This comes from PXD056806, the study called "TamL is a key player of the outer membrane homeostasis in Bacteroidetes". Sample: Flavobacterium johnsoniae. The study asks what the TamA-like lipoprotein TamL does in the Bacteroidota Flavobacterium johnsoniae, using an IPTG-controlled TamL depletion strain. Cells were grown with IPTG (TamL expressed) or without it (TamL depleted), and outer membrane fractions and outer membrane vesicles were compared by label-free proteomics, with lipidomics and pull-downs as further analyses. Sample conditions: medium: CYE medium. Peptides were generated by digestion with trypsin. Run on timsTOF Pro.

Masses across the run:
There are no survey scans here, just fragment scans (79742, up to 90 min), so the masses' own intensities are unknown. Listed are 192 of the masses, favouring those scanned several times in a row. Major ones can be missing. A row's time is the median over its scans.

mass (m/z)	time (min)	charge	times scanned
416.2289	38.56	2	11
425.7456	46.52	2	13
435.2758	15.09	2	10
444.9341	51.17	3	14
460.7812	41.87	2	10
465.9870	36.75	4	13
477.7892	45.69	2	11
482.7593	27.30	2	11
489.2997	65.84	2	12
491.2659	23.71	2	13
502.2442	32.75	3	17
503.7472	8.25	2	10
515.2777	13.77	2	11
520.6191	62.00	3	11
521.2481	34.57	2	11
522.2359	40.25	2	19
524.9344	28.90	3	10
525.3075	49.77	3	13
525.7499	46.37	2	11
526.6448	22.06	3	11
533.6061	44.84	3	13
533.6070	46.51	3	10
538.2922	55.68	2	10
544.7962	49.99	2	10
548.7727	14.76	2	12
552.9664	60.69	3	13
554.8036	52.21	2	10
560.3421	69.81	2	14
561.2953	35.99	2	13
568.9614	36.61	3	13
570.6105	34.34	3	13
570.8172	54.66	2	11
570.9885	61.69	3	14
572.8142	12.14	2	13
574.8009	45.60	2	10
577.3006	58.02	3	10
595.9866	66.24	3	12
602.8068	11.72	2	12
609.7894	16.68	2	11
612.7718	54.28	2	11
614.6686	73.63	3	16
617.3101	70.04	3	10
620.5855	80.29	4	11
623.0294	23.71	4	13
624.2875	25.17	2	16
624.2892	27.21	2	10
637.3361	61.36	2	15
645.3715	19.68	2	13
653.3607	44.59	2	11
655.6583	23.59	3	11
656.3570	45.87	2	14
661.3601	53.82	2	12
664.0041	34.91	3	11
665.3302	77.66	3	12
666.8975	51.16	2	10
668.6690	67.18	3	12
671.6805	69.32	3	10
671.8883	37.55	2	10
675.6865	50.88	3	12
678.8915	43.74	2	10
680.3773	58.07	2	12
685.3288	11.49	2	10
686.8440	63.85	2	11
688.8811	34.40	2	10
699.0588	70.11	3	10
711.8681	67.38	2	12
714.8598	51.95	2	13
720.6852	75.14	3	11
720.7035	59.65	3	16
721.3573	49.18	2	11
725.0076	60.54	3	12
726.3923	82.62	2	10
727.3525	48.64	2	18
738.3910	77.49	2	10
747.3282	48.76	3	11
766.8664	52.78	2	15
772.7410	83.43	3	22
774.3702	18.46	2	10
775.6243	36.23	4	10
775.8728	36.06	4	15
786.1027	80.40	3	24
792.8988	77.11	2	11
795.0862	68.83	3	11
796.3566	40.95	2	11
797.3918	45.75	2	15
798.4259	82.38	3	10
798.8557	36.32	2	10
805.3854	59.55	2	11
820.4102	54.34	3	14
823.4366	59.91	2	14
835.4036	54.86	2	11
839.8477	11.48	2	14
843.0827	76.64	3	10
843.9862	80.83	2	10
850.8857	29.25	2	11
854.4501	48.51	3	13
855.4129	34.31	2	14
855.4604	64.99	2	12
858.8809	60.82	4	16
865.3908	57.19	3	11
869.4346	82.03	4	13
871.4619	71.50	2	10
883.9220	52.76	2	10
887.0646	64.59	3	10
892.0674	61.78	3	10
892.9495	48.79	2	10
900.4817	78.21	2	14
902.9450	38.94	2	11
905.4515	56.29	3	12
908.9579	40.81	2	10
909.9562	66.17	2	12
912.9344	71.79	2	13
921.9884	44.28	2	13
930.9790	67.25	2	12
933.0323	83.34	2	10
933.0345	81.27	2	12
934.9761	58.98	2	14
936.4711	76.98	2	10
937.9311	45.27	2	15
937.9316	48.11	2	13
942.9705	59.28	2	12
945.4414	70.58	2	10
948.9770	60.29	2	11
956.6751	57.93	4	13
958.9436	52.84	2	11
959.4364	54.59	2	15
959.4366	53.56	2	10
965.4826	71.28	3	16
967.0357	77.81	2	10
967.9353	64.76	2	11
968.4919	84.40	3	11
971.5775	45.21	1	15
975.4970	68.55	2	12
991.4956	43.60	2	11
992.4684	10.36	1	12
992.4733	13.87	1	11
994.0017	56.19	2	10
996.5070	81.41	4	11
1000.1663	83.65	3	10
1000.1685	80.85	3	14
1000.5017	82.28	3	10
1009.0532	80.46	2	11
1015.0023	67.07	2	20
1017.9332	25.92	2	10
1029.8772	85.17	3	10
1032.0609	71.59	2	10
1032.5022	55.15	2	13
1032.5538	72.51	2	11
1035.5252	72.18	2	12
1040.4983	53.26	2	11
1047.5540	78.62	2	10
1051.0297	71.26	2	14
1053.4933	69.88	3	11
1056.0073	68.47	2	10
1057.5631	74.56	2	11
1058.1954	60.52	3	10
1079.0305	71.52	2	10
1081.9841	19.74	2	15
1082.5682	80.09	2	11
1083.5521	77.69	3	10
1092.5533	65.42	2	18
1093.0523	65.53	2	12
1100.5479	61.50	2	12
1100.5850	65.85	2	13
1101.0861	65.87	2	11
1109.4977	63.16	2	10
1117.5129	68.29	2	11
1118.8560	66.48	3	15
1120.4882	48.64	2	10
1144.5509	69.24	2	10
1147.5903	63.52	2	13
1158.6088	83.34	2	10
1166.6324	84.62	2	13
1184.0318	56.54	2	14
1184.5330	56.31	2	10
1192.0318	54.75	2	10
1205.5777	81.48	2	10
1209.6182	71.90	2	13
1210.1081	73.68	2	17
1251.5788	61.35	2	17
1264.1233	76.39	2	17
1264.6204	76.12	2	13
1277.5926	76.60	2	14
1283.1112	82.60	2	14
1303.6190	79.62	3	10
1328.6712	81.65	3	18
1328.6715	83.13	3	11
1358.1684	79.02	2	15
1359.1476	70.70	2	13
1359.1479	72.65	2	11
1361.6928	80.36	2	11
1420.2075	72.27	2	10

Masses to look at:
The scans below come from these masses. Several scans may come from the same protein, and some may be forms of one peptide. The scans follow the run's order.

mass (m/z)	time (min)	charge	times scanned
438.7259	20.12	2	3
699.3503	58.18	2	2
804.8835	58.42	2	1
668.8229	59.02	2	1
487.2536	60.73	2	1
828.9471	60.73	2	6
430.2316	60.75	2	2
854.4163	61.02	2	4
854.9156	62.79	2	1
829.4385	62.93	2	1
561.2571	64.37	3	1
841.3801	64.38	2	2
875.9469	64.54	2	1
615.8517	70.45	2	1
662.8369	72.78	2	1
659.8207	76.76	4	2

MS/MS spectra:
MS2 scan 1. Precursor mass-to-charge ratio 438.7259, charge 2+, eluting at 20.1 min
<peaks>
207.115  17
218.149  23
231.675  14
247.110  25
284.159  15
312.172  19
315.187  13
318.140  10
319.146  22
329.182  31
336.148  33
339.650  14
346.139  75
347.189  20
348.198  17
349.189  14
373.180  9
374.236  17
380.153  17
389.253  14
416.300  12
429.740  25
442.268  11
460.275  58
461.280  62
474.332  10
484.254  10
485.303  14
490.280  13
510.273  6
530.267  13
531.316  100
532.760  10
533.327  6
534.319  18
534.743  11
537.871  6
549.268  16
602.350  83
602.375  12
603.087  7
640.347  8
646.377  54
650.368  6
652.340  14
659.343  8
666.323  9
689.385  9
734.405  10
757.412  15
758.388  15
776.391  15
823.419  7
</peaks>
Interpretation: unknown

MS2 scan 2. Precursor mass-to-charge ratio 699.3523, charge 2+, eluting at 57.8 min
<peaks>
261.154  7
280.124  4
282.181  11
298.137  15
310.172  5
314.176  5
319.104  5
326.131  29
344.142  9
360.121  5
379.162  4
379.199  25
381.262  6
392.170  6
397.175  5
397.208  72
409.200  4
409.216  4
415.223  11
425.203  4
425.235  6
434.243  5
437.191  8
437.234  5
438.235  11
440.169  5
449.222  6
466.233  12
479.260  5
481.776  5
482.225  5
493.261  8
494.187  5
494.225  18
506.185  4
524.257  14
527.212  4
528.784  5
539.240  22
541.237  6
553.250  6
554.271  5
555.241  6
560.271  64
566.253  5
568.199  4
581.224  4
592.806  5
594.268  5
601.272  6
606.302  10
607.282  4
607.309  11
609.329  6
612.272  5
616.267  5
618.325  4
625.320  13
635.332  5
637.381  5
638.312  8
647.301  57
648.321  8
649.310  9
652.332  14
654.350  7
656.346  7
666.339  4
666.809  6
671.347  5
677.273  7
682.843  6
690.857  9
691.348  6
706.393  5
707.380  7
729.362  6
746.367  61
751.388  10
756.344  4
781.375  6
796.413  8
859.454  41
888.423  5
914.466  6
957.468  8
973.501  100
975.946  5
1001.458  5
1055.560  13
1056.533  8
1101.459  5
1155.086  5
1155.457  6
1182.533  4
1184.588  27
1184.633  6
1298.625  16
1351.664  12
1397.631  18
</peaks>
Interpretation: VD[-18.0106]EVNLVSSYYK, probability 50%; else VDE[-18.0106]VNLVSSYYK, probability 35%
Protein: DUF3570 domain-containing protein (SAMN05444388_12510, A0A1M5W928)
Assignments, assuming the first: 298.137 = a3, 310.172 = y2, 326.131 = b3, 397.208 = a4, 425.203 = b4, 539.240 = b5, 560.271 = y4, 592.806 = y10-NH3++, 647.301 = y5, 652.332 = b6, 746.367 = y6, 751.388 = b7, 859.454 = y7, 973.501 = y8, 1055.560 = y9-NH3, 1184.588 = y10-NH3, 1298.625 = y11

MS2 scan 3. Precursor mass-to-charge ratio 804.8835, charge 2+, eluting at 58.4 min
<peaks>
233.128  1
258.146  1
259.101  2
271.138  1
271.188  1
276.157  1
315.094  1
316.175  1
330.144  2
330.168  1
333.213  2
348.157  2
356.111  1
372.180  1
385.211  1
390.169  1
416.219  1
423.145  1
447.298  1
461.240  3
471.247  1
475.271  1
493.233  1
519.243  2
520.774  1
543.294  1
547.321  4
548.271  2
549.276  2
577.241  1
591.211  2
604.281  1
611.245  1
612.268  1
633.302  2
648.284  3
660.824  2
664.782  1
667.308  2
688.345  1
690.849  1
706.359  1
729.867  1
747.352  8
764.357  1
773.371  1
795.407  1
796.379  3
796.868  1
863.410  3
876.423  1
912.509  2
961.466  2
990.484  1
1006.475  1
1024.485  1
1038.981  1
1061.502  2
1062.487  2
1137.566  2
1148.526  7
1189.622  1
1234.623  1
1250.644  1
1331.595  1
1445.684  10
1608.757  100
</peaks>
Interpretation: YPSLSWQVENEEK, probability 99%
Protein: DUF3570 domain-containing protein (SAMN05444388_12510, A0A1M5W928)
Assignments: 233.128 = a2, 258.146 = y2-H2O, 276.157 = y2, 330.144 = b3-H2O, 348.157 = b3, 385.211 = int(PSLS), 461.240 = b4, 519.243 = y4, 548.271 = b5, 648.284 = y5, 747.352 = y6, 796.379 = p-NH3++, 961.466 = b8, 1061.502 = y8, 1148.526 = y9, 1331.595 = y11-NH3, 1445.684 = y12, 1608.757 = p

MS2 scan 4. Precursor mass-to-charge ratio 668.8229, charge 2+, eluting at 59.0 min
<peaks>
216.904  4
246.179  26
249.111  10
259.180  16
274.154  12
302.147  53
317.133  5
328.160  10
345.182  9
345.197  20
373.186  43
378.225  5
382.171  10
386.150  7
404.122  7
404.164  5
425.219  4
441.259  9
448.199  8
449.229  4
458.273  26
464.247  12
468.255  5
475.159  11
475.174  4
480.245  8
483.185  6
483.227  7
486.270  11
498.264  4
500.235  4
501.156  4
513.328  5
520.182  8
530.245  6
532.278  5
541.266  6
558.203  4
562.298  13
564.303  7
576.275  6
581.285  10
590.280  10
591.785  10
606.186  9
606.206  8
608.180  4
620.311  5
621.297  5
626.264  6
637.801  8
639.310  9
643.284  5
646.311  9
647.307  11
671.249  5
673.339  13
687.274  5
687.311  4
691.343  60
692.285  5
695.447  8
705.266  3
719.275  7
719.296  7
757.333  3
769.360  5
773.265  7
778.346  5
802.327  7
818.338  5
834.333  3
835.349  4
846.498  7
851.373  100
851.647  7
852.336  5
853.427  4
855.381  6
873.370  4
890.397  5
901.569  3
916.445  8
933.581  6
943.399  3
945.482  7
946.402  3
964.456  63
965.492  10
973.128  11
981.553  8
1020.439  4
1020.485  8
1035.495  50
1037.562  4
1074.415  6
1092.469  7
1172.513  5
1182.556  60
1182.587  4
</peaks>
Interpretation: GPFALC[+57.0215]ENAMVK, probability 99%
Protein: UDP-N-acetylglucosamine diphosphorylase/glucosamine-1-phosphate N-acetyltransferase (SAMN05444388_10389, A0A1M5KII4)
Assignments: 246.179 = y2, 274.154 = a3, 302.147 = b3, 373.186 = b4, 404.122 = int(C[+57.0215]EN), 458.273 = a5, 468.255 = b5-H2O, 475.159 = int(C[+57.0215]ENA), 486.270 = b5, 562.298 = y5, 591.785 = y10++, 673.339 = y6-H2O, 691.343 = y6, 757.333 = b7-H2O, 851.373 = y7, 943.399 = b9-NH3, 964.456 = y8, 1035.495 = y9, 1172.513 = b11-H2O, 1182.556 = y10

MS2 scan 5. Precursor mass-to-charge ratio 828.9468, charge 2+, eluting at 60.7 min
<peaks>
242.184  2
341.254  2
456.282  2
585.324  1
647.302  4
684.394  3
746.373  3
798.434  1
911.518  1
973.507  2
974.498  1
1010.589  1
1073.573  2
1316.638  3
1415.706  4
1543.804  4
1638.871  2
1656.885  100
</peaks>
Interpretation: LKVDEVNLVSSYYK, probability 99%
Protein: DUF3570 domain-containing protein (SAMN05444388_12510, A0A1M5W928)
Assignments: 242.184 = b2, 341.254 = b3, 456.282 = b4, 585.324 = b5, 647.302 = y5, 684.394 = b6, 746.373 = y6, 798.434 = b7, 911.518 = b8, 973.507 = y8, 1010.589 = b9, 1316.638 = y11, 1415.706 = y12, 1543.804 = y13, 1656.885 = p

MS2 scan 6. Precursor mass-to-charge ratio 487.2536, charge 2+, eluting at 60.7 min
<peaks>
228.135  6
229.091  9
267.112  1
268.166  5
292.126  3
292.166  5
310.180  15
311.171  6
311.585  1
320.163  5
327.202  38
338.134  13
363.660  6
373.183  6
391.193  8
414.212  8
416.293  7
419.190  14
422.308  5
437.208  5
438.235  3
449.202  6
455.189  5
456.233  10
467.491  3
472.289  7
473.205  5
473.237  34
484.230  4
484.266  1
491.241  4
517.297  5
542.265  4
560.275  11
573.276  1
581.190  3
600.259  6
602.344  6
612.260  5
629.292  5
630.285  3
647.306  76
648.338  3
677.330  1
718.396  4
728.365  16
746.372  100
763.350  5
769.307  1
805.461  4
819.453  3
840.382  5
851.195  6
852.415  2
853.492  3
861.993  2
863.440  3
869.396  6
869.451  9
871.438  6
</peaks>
Compared with scan 5, this peptide measures about 683.39 Da lighter. Recurring here: scan 5's y5 and y6. Shifted by that mass: scan 5's b8 to 228.135 (b2 here), b9 to 327.202 (b3 here).
Interpretation: NLVSSYYK, probability 99%
Protein: DUF3570 domain-containing protein (SAMN05444388_12510, A0A1M5W928)
Assignments: 228.135 = b2, 292.166 = y2-H2O, 310.180 = y2, 327.202 = b3, 338.134 = int(SSY), 437.208 = int(VSSY), 473.237 = y3, 542.265 = y4-H2O, 560.275 = y4, 629.292 = y5-H2O, 630.285 = y5-NH3, 647.306 = y5, 728.365 = y6-H2O, 746.372 = y6

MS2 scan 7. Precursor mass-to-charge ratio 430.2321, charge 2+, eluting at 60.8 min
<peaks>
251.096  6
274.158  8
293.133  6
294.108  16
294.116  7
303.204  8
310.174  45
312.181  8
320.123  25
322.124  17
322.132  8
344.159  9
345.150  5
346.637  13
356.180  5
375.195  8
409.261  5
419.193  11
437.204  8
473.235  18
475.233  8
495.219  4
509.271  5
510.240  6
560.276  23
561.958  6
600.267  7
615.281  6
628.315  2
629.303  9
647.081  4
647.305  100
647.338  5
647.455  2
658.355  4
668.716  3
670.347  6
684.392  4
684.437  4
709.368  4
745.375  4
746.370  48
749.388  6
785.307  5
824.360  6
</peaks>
Compared with scan 6, this peptide measures about 114.04 Da lighter. Recurring here: scan 6's y2, y3, y4, y5 and y6.
Interpretation: LVSSYYK, probability 99%
Protein: DUF3570 domain-containing protein (SAMN05444388_12510, A0A1M5W928)
Assignments: 310.174 = y2, 437.204 = int(VSSY), 473.235 = y3, 560.276 = y4, 629.303 = y5-H2O, 647.305 = y5, 746.370 = y6

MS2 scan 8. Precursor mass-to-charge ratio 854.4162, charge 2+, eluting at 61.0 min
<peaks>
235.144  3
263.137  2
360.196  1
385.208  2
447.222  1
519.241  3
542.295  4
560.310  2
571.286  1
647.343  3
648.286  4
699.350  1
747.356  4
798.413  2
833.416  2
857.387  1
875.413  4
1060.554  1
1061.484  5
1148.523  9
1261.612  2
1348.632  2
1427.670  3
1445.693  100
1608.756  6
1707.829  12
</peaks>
Compared with scan 3, the neutral mass is about 99.07 Da heavier. The peaks in common include that scan's y4, y5, y6, y8, y9 and y12. Moved by the same mass: that scan's b3 to 447.222 (b4 here), b4 to 560.310 (b5 here), b5 to 647.343 (b6 here), b8 to 1060.554 (b9 here).
Interpretation: VYPSLSWQVENEEK, probability 99%
Protein: DUF3570 domain-containing protein (SAMN05444388_12510, A0A1M5W928)
Assignments: 235.144 = a2, 263.137 = b2, 360.196 = b3, 385.208 = int(PSLS), 447.222 = b4, 519.241 = y4, 542.295 = b5-H2O, 560.310 = b5, 571.286 = int(PSLSW), 647.343 = b6, 648.286 = y5, 699.350 = int(PSLSWQ), 747.356 = y6, 833.416 = b7, 857.387 = y7-H2O, 875.413 = y7, 1060.554 = b9, 1061.484 = y8, 1148.523 = y9, 1261.612 = y10, 1348.632 = y11, 1427.670 = y12-H2O, 1445.693 = y12, 1608.756 = y13, 1707.829 = p

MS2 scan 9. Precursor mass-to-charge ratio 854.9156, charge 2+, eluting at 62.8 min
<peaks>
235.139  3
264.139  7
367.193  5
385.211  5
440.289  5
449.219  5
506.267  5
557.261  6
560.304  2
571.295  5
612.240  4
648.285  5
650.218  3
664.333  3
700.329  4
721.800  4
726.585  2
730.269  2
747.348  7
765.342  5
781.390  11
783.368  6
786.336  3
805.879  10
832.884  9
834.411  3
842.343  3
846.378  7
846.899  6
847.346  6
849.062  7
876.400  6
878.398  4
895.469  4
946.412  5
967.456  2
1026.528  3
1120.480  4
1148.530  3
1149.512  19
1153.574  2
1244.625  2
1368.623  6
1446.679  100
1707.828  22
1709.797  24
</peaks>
Against scan 8, the neutral mass is about 1.00 Da heavier. Shared peaks include scan 8's b5, y5 and y6. Shifted by that mass: that scan's y7 to 876.400, y9 to 1149.512, y12 to 1446.679.
Interpretation: VYPSLSWQ[+0.9840]VENEEK, probability 60%
Protein: DUF3570 domain-containing protein (SAMN05444388_12510, A0A1M5W928), if the peptide is right
Assignments: 385.211 = int(PSLS), 560.304 = b5, 648.285 = y5, 700.329 = int(PSLSWQ[+0.9840]), 747.348 = y6, 876.400 = y7, 1149.512 = y9, 1446.679 = y12

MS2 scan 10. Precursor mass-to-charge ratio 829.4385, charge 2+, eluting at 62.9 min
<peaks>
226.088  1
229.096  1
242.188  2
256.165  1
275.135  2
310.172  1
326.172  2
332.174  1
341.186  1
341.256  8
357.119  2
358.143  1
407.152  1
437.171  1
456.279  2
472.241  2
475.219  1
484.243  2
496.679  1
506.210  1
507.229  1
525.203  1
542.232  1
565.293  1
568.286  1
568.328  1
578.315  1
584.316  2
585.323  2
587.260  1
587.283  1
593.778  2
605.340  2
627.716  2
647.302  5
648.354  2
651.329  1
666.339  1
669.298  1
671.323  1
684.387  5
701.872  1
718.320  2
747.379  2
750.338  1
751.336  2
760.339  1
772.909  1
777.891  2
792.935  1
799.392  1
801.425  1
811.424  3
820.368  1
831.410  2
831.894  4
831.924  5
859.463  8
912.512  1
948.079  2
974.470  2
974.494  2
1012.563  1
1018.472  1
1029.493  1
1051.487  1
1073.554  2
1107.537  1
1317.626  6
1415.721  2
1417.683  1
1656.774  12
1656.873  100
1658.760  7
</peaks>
Compared with scan 5, this peptide measures about 0.98 Da heavier. Recurring here: scan 5's b2, b3, b4, b5, b6 and y5. Shifted by that mass: scan 5's b8 to 912.512, y8 to 974.494, y11 to 1317.626.
Interpretation: LKVDEVN[+0.9840]LVSSYYK, probability 99%
Protein: DUF3570 domain-containing protein (SAMN05444388_12510, A0A1M5W928)
Assignments: 242.188 = b2, 310.172 = y2, 341.256 = b3, 456.279 = b4, 584.316 = b11-H2O++, 585.323 = b5, 647.302 = y5, 666.339 = b12-NH3++, 684.387 = b6, 747.379 = b13-H2O++, 772.909 = y13++, 859.463 = y7, 912.512 = b8, 974.494 = y8, 1073.554 = y9, 1317.626 = y11

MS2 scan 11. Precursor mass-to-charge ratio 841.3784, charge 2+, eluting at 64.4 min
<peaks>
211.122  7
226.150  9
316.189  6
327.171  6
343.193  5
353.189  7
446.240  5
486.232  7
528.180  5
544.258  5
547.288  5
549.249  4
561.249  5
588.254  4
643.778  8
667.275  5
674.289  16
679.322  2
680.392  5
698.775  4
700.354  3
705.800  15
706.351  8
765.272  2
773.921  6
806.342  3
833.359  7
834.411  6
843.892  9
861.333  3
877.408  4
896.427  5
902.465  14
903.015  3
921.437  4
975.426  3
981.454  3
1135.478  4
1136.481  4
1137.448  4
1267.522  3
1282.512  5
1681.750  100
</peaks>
Interpretation: TGLQFC[+57.0215]GLMMGDHSK, probability 90%
Protein: UDP-N-acetylglucosamine diphosphorylase/glucosamine-1-phosphate N-acetyltransferase (SAMN05444388_10389, A0A1M5KII4)
Assignments: 353.189 = y3-H2O, 486.232 = y4, 547.288 = b5, 674.289 = y6, 705.800 = y12++, 877.408 = b8, 975.426 = y9, 1135.478 = y10, 1136.481 = y10 M+1, 1681.750 = p

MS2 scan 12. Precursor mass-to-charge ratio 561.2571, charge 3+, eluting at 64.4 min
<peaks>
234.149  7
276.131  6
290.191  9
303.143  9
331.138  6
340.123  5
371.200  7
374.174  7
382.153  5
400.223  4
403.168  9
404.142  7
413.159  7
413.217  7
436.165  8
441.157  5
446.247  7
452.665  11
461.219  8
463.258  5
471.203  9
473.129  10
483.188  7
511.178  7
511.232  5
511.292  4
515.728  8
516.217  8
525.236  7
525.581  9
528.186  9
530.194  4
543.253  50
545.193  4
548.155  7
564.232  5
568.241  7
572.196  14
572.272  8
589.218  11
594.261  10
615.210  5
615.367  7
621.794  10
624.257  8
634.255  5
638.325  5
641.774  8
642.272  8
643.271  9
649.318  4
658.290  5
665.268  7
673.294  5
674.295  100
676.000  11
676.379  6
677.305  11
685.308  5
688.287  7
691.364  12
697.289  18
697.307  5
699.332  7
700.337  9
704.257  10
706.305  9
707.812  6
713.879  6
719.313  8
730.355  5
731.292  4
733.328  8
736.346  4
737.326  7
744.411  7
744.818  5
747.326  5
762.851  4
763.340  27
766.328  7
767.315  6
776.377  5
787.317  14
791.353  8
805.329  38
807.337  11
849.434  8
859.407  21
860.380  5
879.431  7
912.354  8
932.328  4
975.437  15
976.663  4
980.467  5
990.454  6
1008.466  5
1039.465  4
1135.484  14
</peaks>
The same neutral mass as scan 11, in a different charge state and at about the same time. The peaks in common include scan 11's y6, y9 and y10.
Interpretation: TGLQFC[+57.0215]GLMMGDHSK, probability 99%
Protein: UDP-N-acetylglucosamine diphosphorylase/glucosamine-1-phosphate N-acetyltransferase (SAMN05444388_10389, A0A1M5KII4)
Assignments: 234.149 = y2, 371.200 = y3, 400.223 = b4, 403.168 = y7++, 436.165 = int(QFC[+57.0215]), 441.157 = int(MGDH), 525.236 = y5-H2O, 543.253 = y5, 568.241 = y10++, 641.774 = y11++, 642.272 = y11++ M+1, 674.295 = y6, 697.289 = y12-NH3++, 747.326 = b7-NH3, 787.317 = y7-H2O, 805.329 = y7, 859.407 = b8-H2O, 860.380 = b8-NH3, 975.437 = y9, 980.467 = a9, 990.454 = b9-H2O, 1008.466 = b9, 1135.484 = y10

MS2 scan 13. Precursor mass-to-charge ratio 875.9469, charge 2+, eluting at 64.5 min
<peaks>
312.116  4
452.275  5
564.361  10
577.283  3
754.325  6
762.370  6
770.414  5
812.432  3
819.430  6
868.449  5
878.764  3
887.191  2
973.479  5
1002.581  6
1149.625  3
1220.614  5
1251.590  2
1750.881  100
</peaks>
Interpretation: no peptide assigned

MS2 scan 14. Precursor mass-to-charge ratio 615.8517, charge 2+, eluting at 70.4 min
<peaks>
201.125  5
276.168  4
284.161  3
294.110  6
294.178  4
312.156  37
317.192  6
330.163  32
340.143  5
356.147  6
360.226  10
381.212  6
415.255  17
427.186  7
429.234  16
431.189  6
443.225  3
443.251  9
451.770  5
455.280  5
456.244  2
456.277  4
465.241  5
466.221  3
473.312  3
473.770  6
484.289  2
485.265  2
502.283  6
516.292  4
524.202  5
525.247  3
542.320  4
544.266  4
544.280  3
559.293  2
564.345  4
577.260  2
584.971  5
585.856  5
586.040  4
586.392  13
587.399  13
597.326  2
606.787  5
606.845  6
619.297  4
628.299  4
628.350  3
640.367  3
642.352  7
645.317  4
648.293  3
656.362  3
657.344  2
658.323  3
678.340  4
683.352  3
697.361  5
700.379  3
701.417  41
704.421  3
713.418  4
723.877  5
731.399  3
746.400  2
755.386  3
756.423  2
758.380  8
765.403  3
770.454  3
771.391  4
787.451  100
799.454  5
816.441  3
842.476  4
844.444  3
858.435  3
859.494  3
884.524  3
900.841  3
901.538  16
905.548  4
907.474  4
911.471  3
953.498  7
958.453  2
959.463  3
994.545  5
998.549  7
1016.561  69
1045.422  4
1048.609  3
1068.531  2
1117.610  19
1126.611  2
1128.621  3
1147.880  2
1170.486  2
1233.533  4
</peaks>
Interpretation: LTDISN[+0.9840]IINVK, probability 99%
Protein: DUF3570 domain-containing protein (SAMN05444388_12510, A0A1M5W928)
Assignments: 312.156 = b3-H2O, 330.163 = b3, 360.226 = y3, 415.255 = a4, 429.234 = int(ISN[+0.9840]I), 443.251 = b4, 456.244 = int(N[+0.9840]IIN), 456.277 = y4-NH3, 473.312 = y4, 586.392 = y5, 606.845 = p-H2O++, 645.317 = b6, 701.417 = y6, 758.380 = b7, 770.454 = y7-H2O, 884.524 = y8-NH3, 901.538 = y8, 998.549 = y9-H2O, 1016.561 = y9, 1117.610 = y10

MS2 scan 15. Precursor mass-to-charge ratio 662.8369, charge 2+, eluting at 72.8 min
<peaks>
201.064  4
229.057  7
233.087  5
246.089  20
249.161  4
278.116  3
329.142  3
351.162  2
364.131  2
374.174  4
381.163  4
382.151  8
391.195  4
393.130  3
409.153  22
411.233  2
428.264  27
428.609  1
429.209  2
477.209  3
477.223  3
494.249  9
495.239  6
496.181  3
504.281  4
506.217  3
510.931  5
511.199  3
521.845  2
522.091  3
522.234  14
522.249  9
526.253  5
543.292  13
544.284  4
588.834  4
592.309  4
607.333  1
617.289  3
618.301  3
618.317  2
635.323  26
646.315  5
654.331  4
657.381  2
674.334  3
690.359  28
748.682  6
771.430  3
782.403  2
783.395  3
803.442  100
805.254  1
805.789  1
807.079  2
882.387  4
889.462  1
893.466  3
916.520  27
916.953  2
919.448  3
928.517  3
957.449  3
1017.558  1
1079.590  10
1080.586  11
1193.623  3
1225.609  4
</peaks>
Interpretation: MNYILFDGPVR, probability 99%
Protein: UDP-N-acetylglucosamine diphosphorylase/glucosamine-1-phosphate N-acetyltransferase (SAMN05444388_10389, A0A1M5KII4)
Assignments: 246.089 = b2, 278.116 = int(NY), 381.163 = a3, 391.195 = int(NYI), 409.153 = b3, 411.233 = y4-NH3, 428.264 = y4, 504.281 = int(NYIL), 522.234 = b4, 526.253 = y5-NH3, 543.292 = y5, 618.301 = b5-NH3, 635.323 = b5, 654.331 = p-NH3++, 690.359 = y6, 782.403 = b6, 803.442 = y7, 916.520 = y8, 1079.590 = y9, 1080.586 = y9 M+1, 1193.623 = y10

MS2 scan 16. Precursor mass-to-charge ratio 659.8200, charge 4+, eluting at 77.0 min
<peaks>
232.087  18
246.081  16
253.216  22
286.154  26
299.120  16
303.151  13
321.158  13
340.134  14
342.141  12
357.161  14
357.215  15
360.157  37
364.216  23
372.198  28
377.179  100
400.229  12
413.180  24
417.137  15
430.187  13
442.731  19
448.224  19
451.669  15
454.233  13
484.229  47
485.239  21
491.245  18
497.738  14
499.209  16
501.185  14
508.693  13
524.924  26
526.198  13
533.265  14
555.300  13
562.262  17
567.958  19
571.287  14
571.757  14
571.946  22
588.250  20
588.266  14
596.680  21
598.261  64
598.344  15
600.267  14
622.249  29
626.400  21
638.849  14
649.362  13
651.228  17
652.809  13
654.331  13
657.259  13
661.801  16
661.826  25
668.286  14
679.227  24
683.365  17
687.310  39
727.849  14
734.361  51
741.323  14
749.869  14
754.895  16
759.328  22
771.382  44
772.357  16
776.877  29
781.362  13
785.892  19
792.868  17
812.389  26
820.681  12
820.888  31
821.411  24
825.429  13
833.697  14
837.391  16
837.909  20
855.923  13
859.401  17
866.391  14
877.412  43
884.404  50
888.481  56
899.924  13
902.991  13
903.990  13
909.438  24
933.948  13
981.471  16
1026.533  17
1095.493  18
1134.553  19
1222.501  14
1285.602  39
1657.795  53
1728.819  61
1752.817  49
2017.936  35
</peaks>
Interpretation: KHTFGAELGIDHYTSASSDMIDLK, probability 90%
Protein: DUF3570 domain-containing protein (SAMN05444388_12510, A0A1M5W928)
Assignments: 286.154 = b5++, 357.215 = y3-H2O, 360.157 = int(DMI), 442.731 = b8++, 571.287 = b5, 734.361 = y6, 771.382 = b7, 776.877 = b14-H2O++, 785.892 = b14++, 820.888 = b15-NH3++, 821.411 = y7, 855.923 = b16-H2O++, 899.924 = b17-NH3++, 1657.795 = b15, 1728.819 = b16, 1752.817 = y16, 2017.936 = b19

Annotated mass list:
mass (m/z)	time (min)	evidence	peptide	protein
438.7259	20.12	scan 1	unassigned	-
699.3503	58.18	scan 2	VD[-18.0106]EVNLVSSYYK (site uncertain)	DUF3570 domain-containing protein (A0A1M5W928)
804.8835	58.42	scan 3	YPSLSWQVENEEK	DUF3570 domain-containing protein (A0A1M5W928)
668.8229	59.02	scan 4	GPFALC[+57.0215]ENAMVK	UDP-N-acetylglucosamine diphosphorylase/glucosamine-1-phosphate N-acetyltransferase (A0A1M5KII4)
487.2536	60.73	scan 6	NLVSSYYK	DUF3570 domain-containing protein (A0A1M5W928)
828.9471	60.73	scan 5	LKVDEVNLVSSYYK	DUF3570 domain-containing protein (A0A1M5W928)
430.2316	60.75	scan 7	LVSSYYK	DUF3570 domain-containing protein (A0A1M5W928)
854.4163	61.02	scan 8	VYPSLSWQVENEEK	DUF3570 domain-containing protein (A0A1M5W928)
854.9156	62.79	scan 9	VYPSLSWQ[+0.9840]VENEEK (uncertain)	DUF3570 domain-containing protein (A0A1M5W928), if the peptide is right
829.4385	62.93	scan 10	LKVDEVN[+0.9840]LVSSYYK	DUF3570 domain-containing protein (A0A1M5W928)
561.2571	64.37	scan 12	TGLQFC[+57.0215]GLMMGDHSK	UDP-N-acetylglucosamine diphosphorylase/glucosamine-1-phosphate N-acetyltransferase (A0A1M5KII4)
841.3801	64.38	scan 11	TGLQFC[+57.0215]GLMMGDHSK	UDP-N-acetylglucosamine diphosphorylase/glucosamine-1-phosphate N-acetyltransferase (A0A1M5KII4)
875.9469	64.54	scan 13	unassigned	-
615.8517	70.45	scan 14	LTDISN[+0.9840]IINVK	DUF3570 domain-containing protein (A0A1M5W928)
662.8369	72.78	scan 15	MNYILFDGPVR	UDP-N-acetylglucosamine diphosphorylase/glucosamine-1-phosphate N-acetyltransferase (A0A1M5KII4)
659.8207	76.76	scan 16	KHTFGAELGIDHYTSASSDMIDLK	DUF3570 domain-containing protein (A0A1M5W928)

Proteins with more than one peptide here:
- Scans 2, 3, 5, 6, 7, 8, 10, 14 and 16: 8 peptides of DUF3570 domain-containing protein (SAMN05444388_12510, A0A1M5W928). These scans cover residues 32-45, 62-72, 82-105 and 117-130 of its 392 residues. Scan 9 may belong here too.
- Scans 4, 11, 12 and 15: 3 peptides of UDP-N-acetylglucosamine diphosphorylase/glucosamine-1-phosphate N-acetyltransferase (SAMN05444388_10389, A0A1M5KII4). These scans cover residues 1-11, 204-215 and 293-307 of its 391 residues.